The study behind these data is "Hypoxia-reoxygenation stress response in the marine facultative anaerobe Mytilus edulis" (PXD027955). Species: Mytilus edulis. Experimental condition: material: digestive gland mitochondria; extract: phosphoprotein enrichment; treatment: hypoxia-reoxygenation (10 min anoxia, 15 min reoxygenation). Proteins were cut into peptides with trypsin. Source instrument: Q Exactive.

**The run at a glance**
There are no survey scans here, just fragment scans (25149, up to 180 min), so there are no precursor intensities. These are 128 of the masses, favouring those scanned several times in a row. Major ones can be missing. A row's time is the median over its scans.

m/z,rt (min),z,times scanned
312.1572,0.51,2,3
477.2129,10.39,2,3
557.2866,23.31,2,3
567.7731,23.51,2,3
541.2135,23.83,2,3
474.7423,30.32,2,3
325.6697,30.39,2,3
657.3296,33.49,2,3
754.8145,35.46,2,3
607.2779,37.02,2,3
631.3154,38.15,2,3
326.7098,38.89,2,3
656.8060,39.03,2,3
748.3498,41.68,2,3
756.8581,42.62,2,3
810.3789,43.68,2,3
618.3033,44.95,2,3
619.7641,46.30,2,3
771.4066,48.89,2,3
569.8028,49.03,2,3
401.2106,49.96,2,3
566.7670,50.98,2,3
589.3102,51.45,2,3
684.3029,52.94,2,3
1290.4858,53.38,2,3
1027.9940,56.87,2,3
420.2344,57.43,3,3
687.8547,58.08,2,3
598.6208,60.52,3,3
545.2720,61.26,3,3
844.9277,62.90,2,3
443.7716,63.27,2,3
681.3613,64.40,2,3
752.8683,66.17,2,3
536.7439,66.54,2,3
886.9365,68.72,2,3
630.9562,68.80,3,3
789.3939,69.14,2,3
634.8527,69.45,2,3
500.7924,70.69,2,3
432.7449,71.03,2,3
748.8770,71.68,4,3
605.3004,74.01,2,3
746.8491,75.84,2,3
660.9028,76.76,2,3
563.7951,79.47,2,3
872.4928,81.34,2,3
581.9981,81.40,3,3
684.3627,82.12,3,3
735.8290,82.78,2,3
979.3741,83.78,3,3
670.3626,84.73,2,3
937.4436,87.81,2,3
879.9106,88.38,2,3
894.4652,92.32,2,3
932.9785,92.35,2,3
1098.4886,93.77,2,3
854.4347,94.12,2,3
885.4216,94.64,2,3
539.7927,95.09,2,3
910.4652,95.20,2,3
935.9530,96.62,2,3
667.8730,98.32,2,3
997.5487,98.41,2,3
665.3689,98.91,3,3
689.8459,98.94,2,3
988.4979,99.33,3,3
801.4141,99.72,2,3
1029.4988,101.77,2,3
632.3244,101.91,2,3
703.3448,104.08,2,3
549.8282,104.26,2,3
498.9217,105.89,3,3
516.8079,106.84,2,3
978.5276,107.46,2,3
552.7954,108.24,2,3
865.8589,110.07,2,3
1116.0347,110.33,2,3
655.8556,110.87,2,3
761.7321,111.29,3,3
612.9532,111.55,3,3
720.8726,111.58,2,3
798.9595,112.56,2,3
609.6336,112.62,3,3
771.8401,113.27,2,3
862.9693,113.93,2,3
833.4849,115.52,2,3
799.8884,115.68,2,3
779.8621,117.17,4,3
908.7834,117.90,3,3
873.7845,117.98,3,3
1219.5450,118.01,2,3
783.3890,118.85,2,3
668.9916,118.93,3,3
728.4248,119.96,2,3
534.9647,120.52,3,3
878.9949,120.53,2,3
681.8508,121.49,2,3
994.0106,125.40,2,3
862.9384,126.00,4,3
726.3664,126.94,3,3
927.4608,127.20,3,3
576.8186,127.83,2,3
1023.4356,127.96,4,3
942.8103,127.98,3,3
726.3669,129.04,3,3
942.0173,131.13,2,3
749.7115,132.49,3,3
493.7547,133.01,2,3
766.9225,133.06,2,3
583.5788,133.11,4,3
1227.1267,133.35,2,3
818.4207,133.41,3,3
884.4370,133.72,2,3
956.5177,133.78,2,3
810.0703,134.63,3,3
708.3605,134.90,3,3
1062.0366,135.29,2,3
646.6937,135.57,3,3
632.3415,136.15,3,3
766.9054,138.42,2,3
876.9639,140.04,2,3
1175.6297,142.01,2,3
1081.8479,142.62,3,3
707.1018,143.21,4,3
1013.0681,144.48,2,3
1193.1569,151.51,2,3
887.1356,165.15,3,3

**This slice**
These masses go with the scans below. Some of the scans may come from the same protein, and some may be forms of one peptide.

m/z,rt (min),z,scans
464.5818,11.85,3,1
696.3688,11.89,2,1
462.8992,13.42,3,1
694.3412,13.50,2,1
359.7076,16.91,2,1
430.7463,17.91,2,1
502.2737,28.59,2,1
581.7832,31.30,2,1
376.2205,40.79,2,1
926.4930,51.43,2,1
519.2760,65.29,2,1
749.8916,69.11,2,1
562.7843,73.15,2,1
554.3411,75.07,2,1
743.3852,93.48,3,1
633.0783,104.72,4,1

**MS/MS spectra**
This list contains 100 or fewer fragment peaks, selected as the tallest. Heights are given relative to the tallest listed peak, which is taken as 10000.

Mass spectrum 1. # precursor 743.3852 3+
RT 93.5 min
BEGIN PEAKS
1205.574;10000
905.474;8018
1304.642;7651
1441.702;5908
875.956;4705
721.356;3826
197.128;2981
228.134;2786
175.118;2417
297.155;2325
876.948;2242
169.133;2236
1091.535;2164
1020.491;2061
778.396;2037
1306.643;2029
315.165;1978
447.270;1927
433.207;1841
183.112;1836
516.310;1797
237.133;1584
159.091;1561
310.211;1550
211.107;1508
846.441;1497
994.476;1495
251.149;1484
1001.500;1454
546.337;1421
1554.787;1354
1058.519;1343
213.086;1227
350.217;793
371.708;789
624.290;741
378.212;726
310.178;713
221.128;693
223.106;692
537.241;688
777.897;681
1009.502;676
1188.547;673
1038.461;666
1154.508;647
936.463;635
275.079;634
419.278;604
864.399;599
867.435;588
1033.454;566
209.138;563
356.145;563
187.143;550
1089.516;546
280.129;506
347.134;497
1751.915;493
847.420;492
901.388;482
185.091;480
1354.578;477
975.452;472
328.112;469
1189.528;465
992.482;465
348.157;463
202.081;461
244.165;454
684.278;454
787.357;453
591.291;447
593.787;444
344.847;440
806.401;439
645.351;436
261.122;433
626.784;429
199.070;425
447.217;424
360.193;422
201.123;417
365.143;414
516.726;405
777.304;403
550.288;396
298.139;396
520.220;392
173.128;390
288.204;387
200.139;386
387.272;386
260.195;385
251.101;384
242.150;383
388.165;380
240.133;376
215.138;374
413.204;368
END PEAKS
What it could be: {"INSYPVIHVNADYPEEVIR": "confident, 99%"}
Annotated peaks:
y10: 1205.574
y7: 905.474
y11: 1304.642
y12: 1441.702
y15²⁺: 875.956
y12²⁺: 721.356
int. PV: 197.128
b2: 228.134
y1: 175.118
b3-H2O: 297.155
int. PV-CO: 169.133
y9: 1091.535
y8: 1020.491
b12-NH3: 1306.643
b3: 315.165
int. PVIH: 447.270
y4: 516.310
int. HV: 237.133
int. PVI: 310.211
b2-NH3: 211.107
int. IH: 251.149
int. PVIHV: 546.337
y13: 1554.787
int. VIH: 350.217
y6²⁺: 371.708
int. SY-CO: 223.106
y13²⁺: 777.897
y10-NH3: 1188.547
y15-NH3²⁺: 867.435
int. HV-CO: 209.138
int. PEE: 356.145
int. NSY-H2O: 347.134
y17-NH3²⁺: 992.482
int. SYP: 348.157
int. NS: 202.081
y5: 645.351
int. YP: 261.122
int. YPV: 360.193
int. NSY: 365.143
b3-NH3: 298.139
y2: 288.204
a2: 200.139
y3: 387.272
int. SY: 251.101

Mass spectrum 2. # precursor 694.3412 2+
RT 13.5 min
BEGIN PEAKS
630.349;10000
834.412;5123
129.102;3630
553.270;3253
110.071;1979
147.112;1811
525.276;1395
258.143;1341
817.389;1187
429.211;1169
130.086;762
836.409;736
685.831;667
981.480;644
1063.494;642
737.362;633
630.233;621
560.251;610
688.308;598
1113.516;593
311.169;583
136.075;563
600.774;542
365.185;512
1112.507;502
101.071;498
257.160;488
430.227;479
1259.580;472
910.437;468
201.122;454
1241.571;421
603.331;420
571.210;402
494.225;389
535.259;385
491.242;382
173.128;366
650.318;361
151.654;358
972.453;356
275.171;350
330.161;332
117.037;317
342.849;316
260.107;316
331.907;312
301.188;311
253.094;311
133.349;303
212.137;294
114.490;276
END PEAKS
What it could be: {"KAESHPPYAMQK at M+1": "probable, 90%"}
Annotated peaks:
y7: 834.412
y1-H2O: 129.102
b5: 553.270
H immonium: 110.071
y1: 147.112
a5: 525.276
y2-NH3: 258.143
y7-NH3: 817.389
int. PPYA: 429.211
y1-NH3: 130.086
b9: 981.480
y6: 737.362
int. PPYAM: 560.251
int. PPYAMQ: 688.308
b10 isotope: 1113.516
b3-H2O: 311.169
Y immonium: 136.075
b7-H2O²⁺: 365.185
b10: 1112.507
Q immonium: 101.071
y2-H2O: 257.160
b8: 910.437
y11-NH3: 1241.571
b5-H2O: 535.259
b9²⁺: 491.242
b6: 650.318
y2: 275.171
int. MQ: 260.107
a3: 301.188

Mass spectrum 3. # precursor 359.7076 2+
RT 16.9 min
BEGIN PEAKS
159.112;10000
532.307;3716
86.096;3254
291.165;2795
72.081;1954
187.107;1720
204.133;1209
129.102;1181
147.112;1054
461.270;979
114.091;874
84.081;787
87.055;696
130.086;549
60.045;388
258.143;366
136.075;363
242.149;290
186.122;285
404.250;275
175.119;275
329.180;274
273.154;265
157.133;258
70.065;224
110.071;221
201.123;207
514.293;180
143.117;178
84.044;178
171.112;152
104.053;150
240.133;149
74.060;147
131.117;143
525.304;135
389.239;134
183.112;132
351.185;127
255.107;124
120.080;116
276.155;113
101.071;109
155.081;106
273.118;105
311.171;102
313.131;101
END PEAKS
What it could be: {"SVAGISGK": "confident, 99%"}
Annotated peaks:
a2: 159.112
y6: 532.307
L/I immonium: 86.096
y3: 291.165
V immonium: 72.081
b2: 187.107
y2: 204.133
y1-H2O: 129.102
y1: 147.112
y5: 461.270
K-NH3 immonium: 84.081
y1-NH3: 130.086
a1: 60.045
b3: 258.143
int. AGI: 242.149
y2-H2O: 186.122
y4: 404.250
int. AGIS: 329.180
y3-H2O: 273.154
int. IS: 201.123
y6-H2O: 514.293
int. VA-CO: 143.117
int. VA: 171.112
b3-H2O: 240.133
int. IS-H2O: 183.112

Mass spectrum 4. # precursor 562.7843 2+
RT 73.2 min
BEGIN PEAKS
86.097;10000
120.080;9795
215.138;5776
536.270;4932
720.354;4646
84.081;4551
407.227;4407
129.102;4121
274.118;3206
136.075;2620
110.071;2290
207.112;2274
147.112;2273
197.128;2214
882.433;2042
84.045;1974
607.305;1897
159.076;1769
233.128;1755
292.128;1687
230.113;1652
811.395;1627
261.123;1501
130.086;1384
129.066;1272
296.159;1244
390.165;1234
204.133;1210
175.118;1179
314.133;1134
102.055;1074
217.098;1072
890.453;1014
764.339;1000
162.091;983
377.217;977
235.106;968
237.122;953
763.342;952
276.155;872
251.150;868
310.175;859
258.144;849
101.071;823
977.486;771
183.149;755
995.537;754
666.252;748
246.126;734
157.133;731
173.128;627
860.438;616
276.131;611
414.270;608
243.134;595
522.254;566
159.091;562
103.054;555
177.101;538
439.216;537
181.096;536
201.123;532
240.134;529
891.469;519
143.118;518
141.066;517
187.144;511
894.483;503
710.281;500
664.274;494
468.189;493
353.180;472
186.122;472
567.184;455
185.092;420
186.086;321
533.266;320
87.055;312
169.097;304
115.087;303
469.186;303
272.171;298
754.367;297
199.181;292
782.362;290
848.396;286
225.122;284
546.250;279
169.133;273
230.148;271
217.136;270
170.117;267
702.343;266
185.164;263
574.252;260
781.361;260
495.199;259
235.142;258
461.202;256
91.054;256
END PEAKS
What it could be: {"EIAGFAPYEK": "confident, 99%"}
Annotated peaks:
L/I immonium: 86.097
F immonium: 120.080
a2: 215.138
y4: 536.270
K-NH3 immonium: 84.081
y1-H2O: 129.102
Y immonium: 136.075
y1: 147.112
y8: 882.433
E-H2O immonium: 84.045
y5: 607.305
y7: 811.395
y1-NH3: 130.086
b3-H2O: 296.159
int. PYE: 390.165
a1: 102.055
y2: 276.155
y2-H2O: 258.144
int. AGF: 276.131
b2: 243.134
y3: 439.216
b4-H2O: 353.180
y6: 754.367
b2-H2O: 225.122
int. APYE: 461.202

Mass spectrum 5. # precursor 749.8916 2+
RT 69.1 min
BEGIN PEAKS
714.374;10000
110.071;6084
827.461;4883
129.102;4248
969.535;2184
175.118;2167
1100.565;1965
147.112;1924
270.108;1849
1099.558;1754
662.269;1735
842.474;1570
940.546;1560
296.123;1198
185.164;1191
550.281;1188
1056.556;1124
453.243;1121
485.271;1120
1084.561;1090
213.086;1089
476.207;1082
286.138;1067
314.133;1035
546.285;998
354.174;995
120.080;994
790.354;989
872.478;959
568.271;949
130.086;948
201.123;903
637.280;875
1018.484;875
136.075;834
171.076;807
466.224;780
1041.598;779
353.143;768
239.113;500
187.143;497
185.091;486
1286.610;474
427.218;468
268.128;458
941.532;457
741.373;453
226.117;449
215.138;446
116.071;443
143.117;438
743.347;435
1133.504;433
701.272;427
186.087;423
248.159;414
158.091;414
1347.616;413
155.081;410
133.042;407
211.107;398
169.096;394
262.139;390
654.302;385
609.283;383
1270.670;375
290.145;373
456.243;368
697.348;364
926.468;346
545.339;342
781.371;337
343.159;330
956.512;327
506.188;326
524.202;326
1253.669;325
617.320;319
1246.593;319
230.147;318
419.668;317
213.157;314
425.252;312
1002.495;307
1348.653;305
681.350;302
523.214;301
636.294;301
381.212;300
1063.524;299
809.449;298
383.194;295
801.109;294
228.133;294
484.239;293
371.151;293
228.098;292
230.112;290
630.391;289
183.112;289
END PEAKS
What it could be: {"STGPDTILPAGQVDK": "confident, 99%"}
Annotated peaks:
y7: 714.374
y8: 827.461
y1-H2O: 129.102
y1: 147.112
int. GPD: 270.108
y9: 940.546
int. PDT-H2O: 296.123
int. PAGQV: 453.243
int. PDT: 314.133
y5: 546.285
int. PAGQ: 354.174
int. PAGQVD: 568.271
y1-NH3: 130.086
b2-H2O: 171.076
y10: 1041.598
int. PDTI: 427.218
prec-NH3²⁺: 741.373
int. PAG: 226.117
y2: 262.139
b7-H2O: 654.302
y7-NH3: 697.348
b4: 343.159
y12: 1253.669
y6: 617.320
y8-H2O: 809.449
b3-H2O: 228.098

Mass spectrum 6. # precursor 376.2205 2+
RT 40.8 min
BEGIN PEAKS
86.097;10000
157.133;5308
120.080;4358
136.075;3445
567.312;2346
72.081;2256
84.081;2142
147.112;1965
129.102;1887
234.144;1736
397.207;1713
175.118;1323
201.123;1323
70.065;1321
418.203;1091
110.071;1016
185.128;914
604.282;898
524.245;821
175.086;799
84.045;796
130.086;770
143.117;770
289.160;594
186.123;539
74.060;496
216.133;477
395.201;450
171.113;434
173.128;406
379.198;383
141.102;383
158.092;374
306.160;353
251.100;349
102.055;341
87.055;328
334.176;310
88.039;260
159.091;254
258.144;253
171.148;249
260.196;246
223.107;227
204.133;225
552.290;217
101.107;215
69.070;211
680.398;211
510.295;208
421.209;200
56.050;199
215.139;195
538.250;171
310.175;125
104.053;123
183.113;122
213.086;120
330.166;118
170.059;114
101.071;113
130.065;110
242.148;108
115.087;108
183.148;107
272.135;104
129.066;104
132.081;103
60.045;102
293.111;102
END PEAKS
What it could be: {"ALGIYSK": "confident, 99%"}
Annotated peaks:
L/I immonium: 86.097
a2: 157.133
Y immonium: 136.075
y5: 567.312
K-NH3 immonium: 84.081
y1: 147.112
y1-H2O: 129.102
y2: 234.144
y3: 397.207
b2: 185.128
y1-NH3: 130.086
int. LG-CO: 143.117
y2-H2O: 216.133
int. LG: 171.113
y3-H2O: 379.198
int. YS: 251.100
int. GIY: 334.176
int. YS-CO: 223.107
K immonium: 101.107
y6: 680.398
y4: 510.295
int. GIYS: 421.209
b3: 242.148
S immonium: 60.045

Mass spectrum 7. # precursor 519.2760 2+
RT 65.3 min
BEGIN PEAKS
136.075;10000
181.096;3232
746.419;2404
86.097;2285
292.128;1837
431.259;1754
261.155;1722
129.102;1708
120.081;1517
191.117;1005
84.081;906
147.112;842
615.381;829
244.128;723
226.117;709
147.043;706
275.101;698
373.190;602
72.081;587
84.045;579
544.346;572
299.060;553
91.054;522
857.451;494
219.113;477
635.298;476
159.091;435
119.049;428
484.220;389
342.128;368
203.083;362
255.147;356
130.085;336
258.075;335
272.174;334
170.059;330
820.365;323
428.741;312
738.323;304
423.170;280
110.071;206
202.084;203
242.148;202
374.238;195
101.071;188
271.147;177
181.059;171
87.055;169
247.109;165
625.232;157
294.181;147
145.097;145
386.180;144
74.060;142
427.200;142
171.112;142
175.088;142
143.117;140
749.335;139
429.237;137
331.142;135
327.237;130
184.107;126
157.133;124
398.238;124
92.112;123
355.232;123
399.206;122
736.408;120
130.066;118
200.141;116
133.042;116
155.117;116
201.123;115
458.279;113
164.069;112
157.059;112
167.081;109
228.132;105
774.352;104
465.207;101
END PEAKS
What it could be: {"YQMAIGLNK": "confident, 99%"}
Annotated peaks:
Y immonium: 136.075
y7: 746.419
L/I immonium: 86.097
b2: 292.128
y4: 431.259
y2: 261.155
y1-H2O: 129.102
K-NH3 immonium: 84.081
y1: 147.112
y6: 615.381
y2-NH3: 244.128
b2-NH3: 275.101
int. MAIG: 373.190
Q-NH3 immonium: 84.045
y5: 544.346
y8-NH3: 857.451
int. MA: 203.083
y1-NH3: 130.085
b3: 423.170
int. AIG: 242.148
y3: 374.238
Q immonium: 101.071
N immonium: 87.055
int. IG: 171.112
int. MA-CO: 175.088
int. IG-CO: 143.117
int. QMA: 331.142
int. IGLN: 398.238
int. AIGL: 355.232
int. LN: 228.132

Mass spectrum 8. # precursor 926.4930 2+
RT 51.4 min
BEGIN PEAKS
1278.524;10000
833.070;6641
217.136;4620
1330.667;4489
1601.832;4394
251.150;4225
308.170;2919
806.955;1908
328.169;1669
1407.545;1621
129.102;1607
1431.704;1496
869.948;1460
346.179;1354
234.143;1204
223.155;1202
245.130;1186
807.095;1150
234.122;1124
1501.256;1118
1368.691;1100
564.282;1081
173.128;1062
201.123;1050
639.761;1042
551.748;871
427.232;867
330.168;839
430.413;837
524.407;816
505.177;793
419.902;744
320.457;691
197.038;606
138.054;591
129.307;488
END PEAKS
What it could be: {"LHGLTPARPQELSSMSK": "probable, 90%"}
Annotated peaks:
y12: 1330.667
y15: 1601.832
b2: 251.150
b3: 308.170
y1-H2O: 129.102
y13: 1431.704
y16²⁺: 869.948
y2: 234.143
a2: 223.155

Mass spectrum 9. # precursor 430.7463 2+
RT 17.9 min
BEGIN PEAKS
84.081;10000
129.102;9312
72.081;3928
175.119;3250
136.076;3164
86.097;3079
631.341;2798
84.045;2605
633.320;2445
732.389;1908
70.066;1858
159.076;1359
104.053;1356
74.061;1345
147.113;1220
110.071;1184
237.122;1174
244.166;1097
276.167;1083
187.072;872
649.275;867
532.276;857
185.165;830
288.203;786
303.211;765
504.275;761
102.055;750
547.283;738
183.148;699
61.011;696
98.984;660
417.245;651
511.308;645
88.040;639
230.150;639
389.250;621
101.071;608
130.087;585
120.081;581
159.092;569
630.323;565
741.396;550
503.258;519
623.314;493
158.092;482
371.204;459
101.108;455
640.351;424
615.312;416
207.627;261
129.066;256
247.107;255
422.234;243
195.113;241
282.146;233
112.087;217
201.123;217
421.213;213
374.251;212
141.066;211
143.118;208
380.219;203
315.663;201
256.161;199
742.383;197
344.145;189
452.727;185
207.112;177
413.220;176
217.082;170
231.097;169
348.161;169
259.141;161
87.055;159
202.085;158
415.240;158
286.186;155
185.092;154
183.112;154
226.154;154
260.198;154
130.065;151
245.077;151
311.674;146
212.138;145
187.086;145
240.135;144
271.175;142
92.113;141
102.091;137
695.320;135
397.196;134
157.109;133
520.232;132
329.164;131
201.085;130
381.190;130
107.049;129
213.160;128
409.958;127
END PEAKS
What it could be: {"KVEDITR": "confident, 98%"}
Annotated peaks:
K-NH3 immonium: 84.081
V immonium: 72.081
y1: 175.119
L/I immonium: 86.097
E-H2O immonium: 84.045
y5: 633.320
y6: 732.389
T immonium: 74.061
y2: 276.167
y4: 504.275
E immonium: 102.055
D immonium: 88.040
y3: 389.250
y1-NH3: 158.092
a1: 101.108
y5-H2O: 615.312
prec-NH3²⁺: 422.234
R-NH3 immonium: 112.087
int. VED: 344.145
y2-NH3: 259.141
y1-H2O: 157.109

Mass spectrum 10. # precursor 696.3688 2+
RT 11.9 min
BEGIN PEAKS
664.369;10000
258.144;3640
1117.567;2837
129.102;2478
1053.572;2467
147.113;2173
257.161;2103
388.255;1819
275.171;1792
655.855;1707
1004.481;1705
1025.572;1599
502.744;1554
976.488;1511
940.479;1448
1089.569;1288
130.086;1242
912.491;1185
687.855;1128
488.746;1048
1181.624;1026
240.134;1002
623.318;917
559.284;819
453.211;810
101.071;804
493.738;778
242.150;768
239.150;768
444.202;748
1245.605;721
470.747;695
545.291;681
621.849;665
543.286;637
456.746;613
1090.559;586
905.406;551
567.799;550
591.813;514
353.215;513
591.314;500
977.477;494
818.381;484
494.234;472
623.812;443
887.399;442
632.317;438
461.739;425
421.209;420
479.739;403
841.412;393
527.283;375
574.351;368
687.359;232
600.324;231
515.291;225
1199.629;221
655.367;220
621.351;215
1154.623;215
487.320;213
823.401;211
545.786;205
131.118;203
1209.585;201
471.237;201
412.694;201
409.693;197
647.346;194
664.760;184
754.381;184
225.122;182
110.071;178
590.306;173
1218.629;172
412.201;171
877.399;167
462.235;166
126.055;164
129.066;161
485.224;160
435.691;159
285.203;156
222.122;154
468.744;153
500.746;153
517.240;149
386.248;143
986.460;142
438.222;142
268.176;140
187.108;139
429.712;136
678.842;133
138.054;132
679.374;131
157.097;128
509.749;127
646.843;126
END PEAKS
What it could be: {"KREEM(ox)QSVLQK": "confident, 99%"}
Annotated peaks:
prec-CH4SO²⁺: 664.369
y2-NH3: 258.144
b9: 1117.567
y1-H2O: 129.102
b9-CH4SO: 1053.572
y1: 147.113
y2-H2O: 257.161
y3: 388.255
y2: 275.171
b8: 1004.481
b8²⁺: 502.744
a8: 976.488
b8-CH4SO: 940.479
a9: 1089.569
y1-NH3: 130.086
prec-NH3²⁺: 687.855
b10-CH4SO: 1181.624
b10²⁺: 623.318
b9²⁺: 559.284
b7²⁺: 453.211
Q immonium: 101.071
b8-H2O²⁺: 493.738
b7-H2O²⁺: 444.202
b10: 1245.605
b4: 543.286
b7: 905.406
b6: 818.381
b8-NH3²⁺: 494.234
y10-NH3²⁺: 623.812
b7-H2O: 887.399
y10²⁺: 632.317
b7-CH4SO: 841.412
y5: 574.351
prec-H2O²⁺: 687.359
y10-CH4SO²⁺: 600.324
a4: 515.291
y10-CH4SO: 1199.629
y4: 487.320
b6²⁺: 409.693
b6-CH4SO: 754.381
b2: 285.203
a3: 386.248
b8-H2O: 986.460
b2-NH3: 268.176

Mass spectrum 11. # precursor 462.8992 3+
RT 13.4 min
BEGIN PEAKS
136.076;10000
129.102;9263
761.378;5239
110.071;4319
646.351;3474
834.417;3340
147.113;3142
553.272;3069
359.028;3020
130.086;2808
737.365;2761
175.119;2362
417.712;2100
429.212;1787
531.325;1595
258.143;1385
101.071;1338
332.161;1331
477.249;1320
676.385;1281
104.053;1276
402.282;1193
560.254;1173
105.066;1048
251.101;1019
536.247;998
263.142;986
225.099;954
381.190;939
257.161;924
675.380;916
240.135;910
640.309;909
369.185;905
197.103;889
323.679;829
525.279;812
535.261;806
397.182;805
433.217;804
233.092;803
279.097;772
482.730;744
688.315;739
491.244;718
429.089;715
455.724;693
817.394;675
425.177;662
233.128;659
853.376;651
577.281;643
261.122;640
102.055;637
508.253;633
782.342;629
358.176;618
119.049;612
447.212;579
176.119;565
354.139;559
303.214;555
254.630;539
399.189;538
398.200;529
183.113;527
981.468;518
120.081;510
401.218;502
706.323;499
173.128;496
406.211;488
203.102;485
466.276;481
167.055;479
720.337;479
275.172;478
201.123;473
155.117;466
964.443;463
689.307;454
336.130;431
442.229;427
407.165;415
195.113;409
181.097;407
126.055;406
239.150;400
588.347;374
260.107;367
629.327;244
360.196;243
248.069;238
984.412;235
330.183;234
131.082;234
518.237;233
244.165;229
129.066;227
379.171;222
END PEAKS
What it could be: {"KAESHPPYAMQK": "confident, 99%"}
Annotated peaks:
Y immonium: 136.076
y1-H2O: 129.102
H immonium: 110.071
y7: 834.417
y1: 147.113
b5: 553.272
y1-NH3: 130.086
y6: 737.365
y7²⁺: 417.712
int. PPYA: 429.212
y2-NH3: 258.143
Q immonium: 101.071
int. PYA: 332.161
y4: 477.249
M immonium: 104.053
int. PPYAM: 560.254
b5-NH3: 536.247
int. SH: 225.099
y2-H2O: 257.161
y5: 640.309
y6²⁺: 369.185
int. SH-CO: 197.103
a5: 525.279
b5-H2O: 535.261
b9-NH3²⁺: 482.730
int. PPYAMQ: 688.315
b9²⁺: 491.244
b8²⁺: 455.724
y7-NH3: 817.394
int. AESH: 425.177
int. PY-CO: 233.128
int. PY: 261.122
E immonium: 102.055
int. PPY: 358.176
b8-NH3²⁺: 447.212
int. ESH: 354.139
b4-NH3: 399.189
b4-H2O: 398.200
b2-NH3: 183.113
y3: 406.211
y6-NH3: 720.337
y2: 275.172
b9-NH3: 964.443
int. ESH-H2O: 336.130
int. PP: 195.113
int. MQ: 260.107

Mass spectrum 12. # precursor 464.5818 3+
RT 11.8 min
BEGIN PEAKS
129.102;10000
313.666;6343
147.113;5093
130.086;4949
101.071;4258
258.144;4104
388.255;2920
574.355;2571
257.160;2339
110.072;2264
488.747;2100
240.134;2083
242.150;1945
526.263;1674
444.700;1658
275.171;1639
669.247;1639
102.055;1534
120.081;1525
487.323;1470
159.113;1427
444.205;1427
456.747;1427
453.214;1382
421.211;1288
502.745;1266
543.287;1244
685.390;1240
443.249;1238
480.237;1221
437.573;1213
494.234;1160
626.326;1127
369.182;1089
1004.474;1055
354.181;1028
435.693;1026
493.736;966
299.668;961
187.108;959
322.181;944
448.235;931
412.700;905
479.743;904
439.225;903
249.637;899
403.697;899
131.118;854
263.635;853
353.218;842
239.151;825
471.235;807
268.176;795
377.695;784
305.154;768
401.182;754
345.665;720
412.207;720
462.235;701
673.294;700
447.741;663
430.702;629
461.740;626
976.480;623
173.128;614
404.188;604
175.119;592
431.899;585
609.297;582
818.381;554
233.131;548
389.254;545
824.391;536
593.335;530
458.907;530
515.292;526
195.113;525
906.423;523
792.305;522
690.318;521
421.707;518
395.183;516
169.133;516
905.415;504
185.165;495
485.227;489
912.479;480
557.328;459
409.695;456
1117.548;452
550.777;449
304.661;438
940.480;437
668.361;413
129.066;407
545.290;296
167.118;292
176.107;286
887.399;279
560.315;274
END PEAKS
The same neutral mass as scan 10, at another charge and at about the same time. Recurring here: that scan's b7²⁺, b8, b8²⁺, y1, y2, y3, y4 and y5.
What it could be: {"KREEM(ox)QSVLQK": "confident, 99%"}
Annotated peaks:
y1-H2O: 129.102
y1: 147.113
y1-NH3: 130.086
Q immonium: 101.071
y2-NH3: 258.144
y3: 388.255
y5: 574.355
y2-H2O: 257.160
b4-NH3: 526.263
b7-NH3²⁺: 444.700
y2: 275.171
E immonium: 102.055
y4: 487.323
b7-H2O²⁺: 444.205
b7²⁺: 453.214
b8²⁺: 502.745
b4: 543.287
y6-NH3: 685.390
prec-CH4SO³⁺: 443.249
b8-NH3²⁺: 494.234
b5-CH4SO: 626.326
b8: 1004.474
b8-H2O²⁺: 493.736
b4-NH3²⁺: 263.635
b2-NH3: 268.176
b6-NH3²⁺: 401.182
b5²⁺: 345.665
b5-NH3: 673.294
a8: 976.480
b6: 818.381
prec-NH3³⁺: 458.907
a4: 515.292
b7 isotope: 906.423
b5: 690.318
b7: 905.415
y5-NH3: 557.328
b6²⁺: 409.695
b9-NH3²⁺: 550.777
b8-CH4SO: 940.480
b7-H2O: 887.399

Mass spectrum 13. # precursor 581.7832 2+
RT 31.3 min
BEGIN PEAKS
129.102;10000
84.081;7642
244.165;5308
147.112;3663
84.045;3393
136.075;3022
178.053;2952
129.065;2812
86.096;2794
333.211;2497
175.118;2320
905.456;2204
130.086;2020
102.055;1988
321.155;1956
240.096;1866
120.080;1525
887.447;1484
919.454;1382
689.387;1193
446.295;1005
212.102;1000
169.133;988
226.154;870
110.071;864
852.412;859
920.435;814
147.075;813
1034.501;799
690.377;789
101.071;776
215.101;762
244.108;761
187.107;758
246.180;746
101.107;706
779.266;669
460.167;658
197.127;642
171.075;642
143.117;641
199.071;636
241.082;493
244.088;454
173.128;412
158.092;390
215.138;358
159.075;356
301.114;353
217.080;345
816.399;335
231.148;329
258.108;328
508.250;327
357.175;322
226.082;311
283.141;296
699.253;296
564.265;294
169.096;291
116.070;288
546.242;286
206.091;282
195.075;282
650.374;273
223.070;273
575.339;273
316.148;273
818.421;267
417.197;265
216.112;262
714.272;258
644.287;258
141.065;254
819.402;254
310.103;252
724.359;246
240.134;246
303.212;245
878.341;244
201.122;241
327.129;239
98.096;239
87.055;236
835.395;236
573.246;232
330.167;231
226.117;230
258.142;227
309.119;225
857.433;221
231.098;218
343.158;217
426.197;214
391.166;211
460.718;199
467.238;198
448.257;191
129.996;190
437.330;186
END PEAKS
What it could be: {"EQSENEISVK": "confident, 99%"}
Annotated peaks:
y1-H2O: 129.102
K-NH3 immonium: 84.081
y1: 147.112
E-H2O immonium: 84.045
L/I immonium: 86.096
y3: 333.211
y8: 905.456
y1-NH3: 130.086
a1: 102.055
b2-H2O: 240.096
y8-H2O: 887.447
y6: 689.387
y4: 446.295
Q immonium: 101.071
y2: 246.180
K immonium: 101.107
int. SENE: 460.167
b2-NH3: 241.082
b2: 258.108
y9-H2O²⁺: 508.250
int. NEI: 357.175
b6-H2O: 699.253
y5: 575.339
y7: 818.421
b3-H2O: 327.129
N immonium: 87.055
int. EIS: 330.167

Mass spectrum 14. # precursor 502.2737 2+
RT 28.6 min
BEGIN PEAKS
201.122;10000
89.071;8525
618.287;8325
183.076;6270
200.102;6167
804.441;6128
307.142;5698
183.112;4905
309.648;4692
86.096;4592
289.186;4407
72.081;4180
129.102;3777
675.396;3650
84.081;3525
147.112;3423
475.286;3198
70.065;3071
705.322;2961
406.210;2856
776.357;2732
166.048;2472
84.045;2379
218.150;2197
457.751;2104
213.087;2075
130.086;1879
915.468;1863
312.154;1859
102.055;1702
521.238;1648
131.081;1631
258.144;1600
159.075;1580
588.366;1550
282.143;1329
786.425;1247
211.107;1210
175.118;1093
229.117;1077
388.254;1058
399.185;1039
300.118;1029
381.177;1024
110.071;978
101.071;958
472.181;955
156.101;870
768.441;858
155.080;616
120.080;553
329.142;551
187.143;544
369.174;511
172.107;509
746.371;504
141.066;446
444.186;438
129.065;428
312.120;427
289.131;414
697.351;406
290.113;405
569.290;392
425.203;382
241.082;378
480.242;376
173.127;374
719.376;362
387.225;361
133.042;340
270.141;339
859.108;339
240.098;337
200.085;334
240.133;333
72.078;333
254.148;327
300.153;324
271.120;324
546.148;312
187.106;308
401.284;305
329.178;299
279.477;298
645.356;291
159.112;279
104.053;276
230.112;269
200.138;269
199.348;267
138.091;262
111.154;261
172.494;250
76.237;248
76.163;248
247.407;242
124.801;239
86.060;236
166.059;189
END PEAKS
What it could be: {"AQESLSVAAK": "confident, 99%"}
Annotated peaks:
y2-NH3: 201.122
b2-NH3: 183.076
b2: 200.102
y8: 804.441
L/I immonium: 86.096
y3: 289.186
V immonium: 72.081
y1-H2O: 129.102
y7: 675.396
K-NH3 immonium: 84.081
y1: 147.112
y5: 475.286
E-H2O immonium: 84.045
y2: 218.150
y9-H2O²⁺: 457.751
y1-NH3: 130.086
y9-NH3: 915.468
E immonium: 102.055
int. SVA: 258.144
y6: 588.366
y8-H2O: 786.425
y4: 388.254
Q immonium: 101.071
b3: 329.142
a2: 172.107
b3-NH3: 312.120
b7-H2O: 697.351
int. SLSV: 387.225
int. SVA-H2O: 240.133
int. SV: 187.106
int. SVAA: 329.178
int. SV-CO: 159.112
y2-H2O: 200.138
Probable co-eluting peptide: EVASPDVC(cam)K, charge 2, m/z 502.74; its peaks: b2 229.117, b3 300.153, y2 307.142, y3 406.210, y4 521.238, y5 618.287, y6 705.322, y7 776.357

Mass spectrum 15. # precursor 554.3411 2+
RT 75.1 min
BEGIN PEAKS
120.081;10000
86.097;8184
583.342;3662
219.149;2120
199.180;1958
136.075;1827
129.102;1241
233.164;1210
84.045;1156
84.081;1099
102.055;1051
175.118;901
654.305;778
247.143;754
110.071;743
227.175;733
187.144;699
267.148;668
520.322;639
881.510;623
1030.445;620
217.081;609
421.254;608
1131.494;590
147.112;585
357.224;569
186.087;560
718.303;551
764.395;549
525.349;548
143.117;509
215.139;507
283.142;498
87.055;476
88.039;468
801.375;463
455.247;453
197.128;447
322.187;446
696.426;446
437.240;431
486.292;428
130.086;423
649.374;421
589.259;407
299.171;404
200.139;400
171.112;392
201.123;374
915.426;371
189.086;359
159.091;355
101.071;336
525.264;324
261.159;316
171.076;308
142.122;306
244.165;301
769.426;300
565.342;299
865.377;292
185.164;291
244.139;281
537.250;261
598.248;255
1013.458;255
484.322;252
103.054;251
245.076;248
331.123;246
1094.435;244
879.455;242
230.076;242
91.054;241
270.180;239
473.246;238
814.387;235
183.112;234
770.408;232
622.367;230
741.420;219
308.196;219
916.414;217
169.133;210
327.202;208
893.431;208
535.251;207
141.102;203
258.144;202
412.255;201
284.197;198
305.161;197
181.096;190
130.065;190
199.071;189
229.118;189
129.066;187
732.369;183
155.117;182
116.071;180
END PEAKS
What it could be: {"LLGQIPPIEK": "confident, 99%"}
Annotated peaks:
L/I immonium: 86.097
y5: 583.342
a2: 199.180
y1-H2O: 129.102
E-H2O immonium: 84.045
K-NH3 immonium: 84.081
E immonium: 102.055
b2: 227.175
y8: 881.510
y1: 147.112
y6: 696.426
int. PPIE: 437.240
y4: 486.292
y1-NH3: 130.086
int. LGQ: 299.171
Q immonium: 101.071
y5-H2O: 565.342
int. IPP: 308.196
y2-H2O: 258.144
b4: 412.255
b3: 284.197

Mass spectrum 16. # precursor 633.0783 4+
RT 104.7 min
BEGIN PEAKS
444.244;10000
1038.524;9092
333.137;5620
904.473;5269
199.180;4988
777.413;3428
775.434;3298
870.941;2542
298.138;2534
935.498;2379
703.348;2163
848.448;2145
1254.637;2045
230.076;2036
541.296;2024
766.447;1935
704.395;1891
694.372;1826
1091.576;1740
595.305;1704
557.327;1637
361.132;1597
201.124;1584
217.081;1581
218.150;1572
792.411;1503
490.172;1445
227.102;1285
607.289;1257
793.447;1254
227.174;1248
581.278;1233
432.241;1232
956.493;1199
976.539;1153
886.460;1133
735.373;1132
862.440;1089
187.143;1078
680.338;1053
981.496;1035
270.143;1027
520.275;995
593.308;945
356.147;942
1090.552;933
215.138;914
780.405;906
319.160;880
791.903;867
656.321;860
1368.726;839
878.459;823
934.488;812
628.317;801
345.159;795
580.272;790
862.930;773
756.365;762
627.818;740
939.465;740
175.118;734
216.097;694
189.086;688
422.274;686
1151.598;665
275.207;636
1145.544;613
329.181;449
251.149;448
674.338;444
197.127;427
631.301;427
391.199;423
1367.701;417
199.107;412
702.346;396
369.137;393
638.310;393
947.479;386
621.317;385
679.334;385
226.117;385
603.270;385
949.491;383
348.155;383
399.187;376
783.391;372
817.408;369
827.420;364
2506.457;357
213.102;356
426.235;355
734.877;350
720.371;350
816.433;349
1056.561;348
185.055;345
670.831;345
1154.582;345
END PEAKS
What it could be: {"TDLSSLGISANTLYDKAPEEFKK at M+2": "confident, 98%"}
Annotated peaks:
y6: 777.413
y15²⁺: 870.941
y7: 848.448
y10: 1254.637
y9: 1091.576
b2: 217.081
y13²⁺ isotope: 792.411
y8: 976.539
y12²⁺ isotope: 735.373
y15-NH3²⁺: 862.440
y20-H2O²⁺: 1090.552
y13²⁺: 791.903
b7-H2O: 656.321
prec-NH3⁴⁺: 628.317
y10²⁺: 627.818
a2: 189.086
y3: 422.274
y2: 275.207
b7: 674.338
y11: 1367.701
y17-NH3²⁺: 947.479
b4-H2O: 399.187
y13-NH3²⁺: 783.391
y14²⁺: 827.420
y12²⁺: 734.877

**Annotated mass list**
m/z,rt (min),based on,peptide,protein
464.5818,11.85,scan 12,KREEM(ox)QSVLQK,Large ribosomal subunit protein eL36 (A0A8S3R313)
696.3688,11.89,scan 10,KREEM(ox)QSVLQK,Large ribosomal subunit protein eL36 (A0A8S3R313)
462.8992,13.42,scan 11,KAESHPPYAMQK,GHITM (A0A8S3R597)
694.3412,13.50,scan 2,KAESHPPYAMQK at M+1,GHITM (A0A8S3R597)
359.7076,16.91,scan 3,SVAGISGK,ER lumen protein-retaining receptor (A0A8S3SLK5)
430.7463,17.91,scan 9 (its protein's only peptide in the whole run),KVEDITR,Uncharacterized protein (A0A8S3SXF4) (rests on one peptide)
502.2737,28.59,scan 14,AQESLSVAAK,Thiaminase-2/PQQC domain-containing protein (A0A8S3VBT5)
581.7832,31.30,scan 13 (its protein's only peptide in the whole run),EQSENEISVK,NFKB1 (A0A8S3TAK2) (rests on one peptide)
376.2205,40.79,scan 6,ALGIYSK,Thiaminase-2/PQQC domain-containing protein (A0A8S3VBT5)
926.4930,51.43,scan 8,LHGLTPARPQELSSMSK,Large ribosomal subunit protein eL34 (A0A8S3V270)
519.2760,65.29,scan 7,YQMAIGLNK,Large ribosomal subunit protein eL36 (A0A8S3R313)
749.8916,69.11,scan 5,STGPDTILPAGQVDK,Nucleoside diphosphate-linked moiety X motif 6 (A0A8S3SU93)
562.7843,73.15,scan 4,EIAGFAPYEK,Large ribosomal subunit protein eL36 (A0A8S3R313)
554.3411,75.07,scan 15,LLGQIPPIEK,Dynein axonemal light chain 1 (A0A8S3TEB5)
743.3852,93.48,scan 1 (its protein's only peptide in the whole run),INSYPVIHVNADYPEEVIR,DHKTD1 (A0A8S3Q2S3) (rests on one peptide)
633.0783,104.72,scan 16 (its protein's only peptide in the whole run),TDLSSLGISANTLYDKAPEEFKK at M+2,ALG1 (A0A8S3S1B6) (rests on one peptide)

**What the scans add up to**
- Scans 4, 7, 10 and 12: 3 peptides of Large ribosomal subunit protein eL36 (MEDL_18049, A0A8S3R313). These scans cover residues 49-57, 93-102 and 133-143 of its 151 residues.
- Scans 6 and 14: 2 peptides of Thiaminase-2/PQQC domain-containing protein (MEDL_62801, A0A8S3VBT5). These scans cover residues 80-89 and 215-221 of its 235 residues.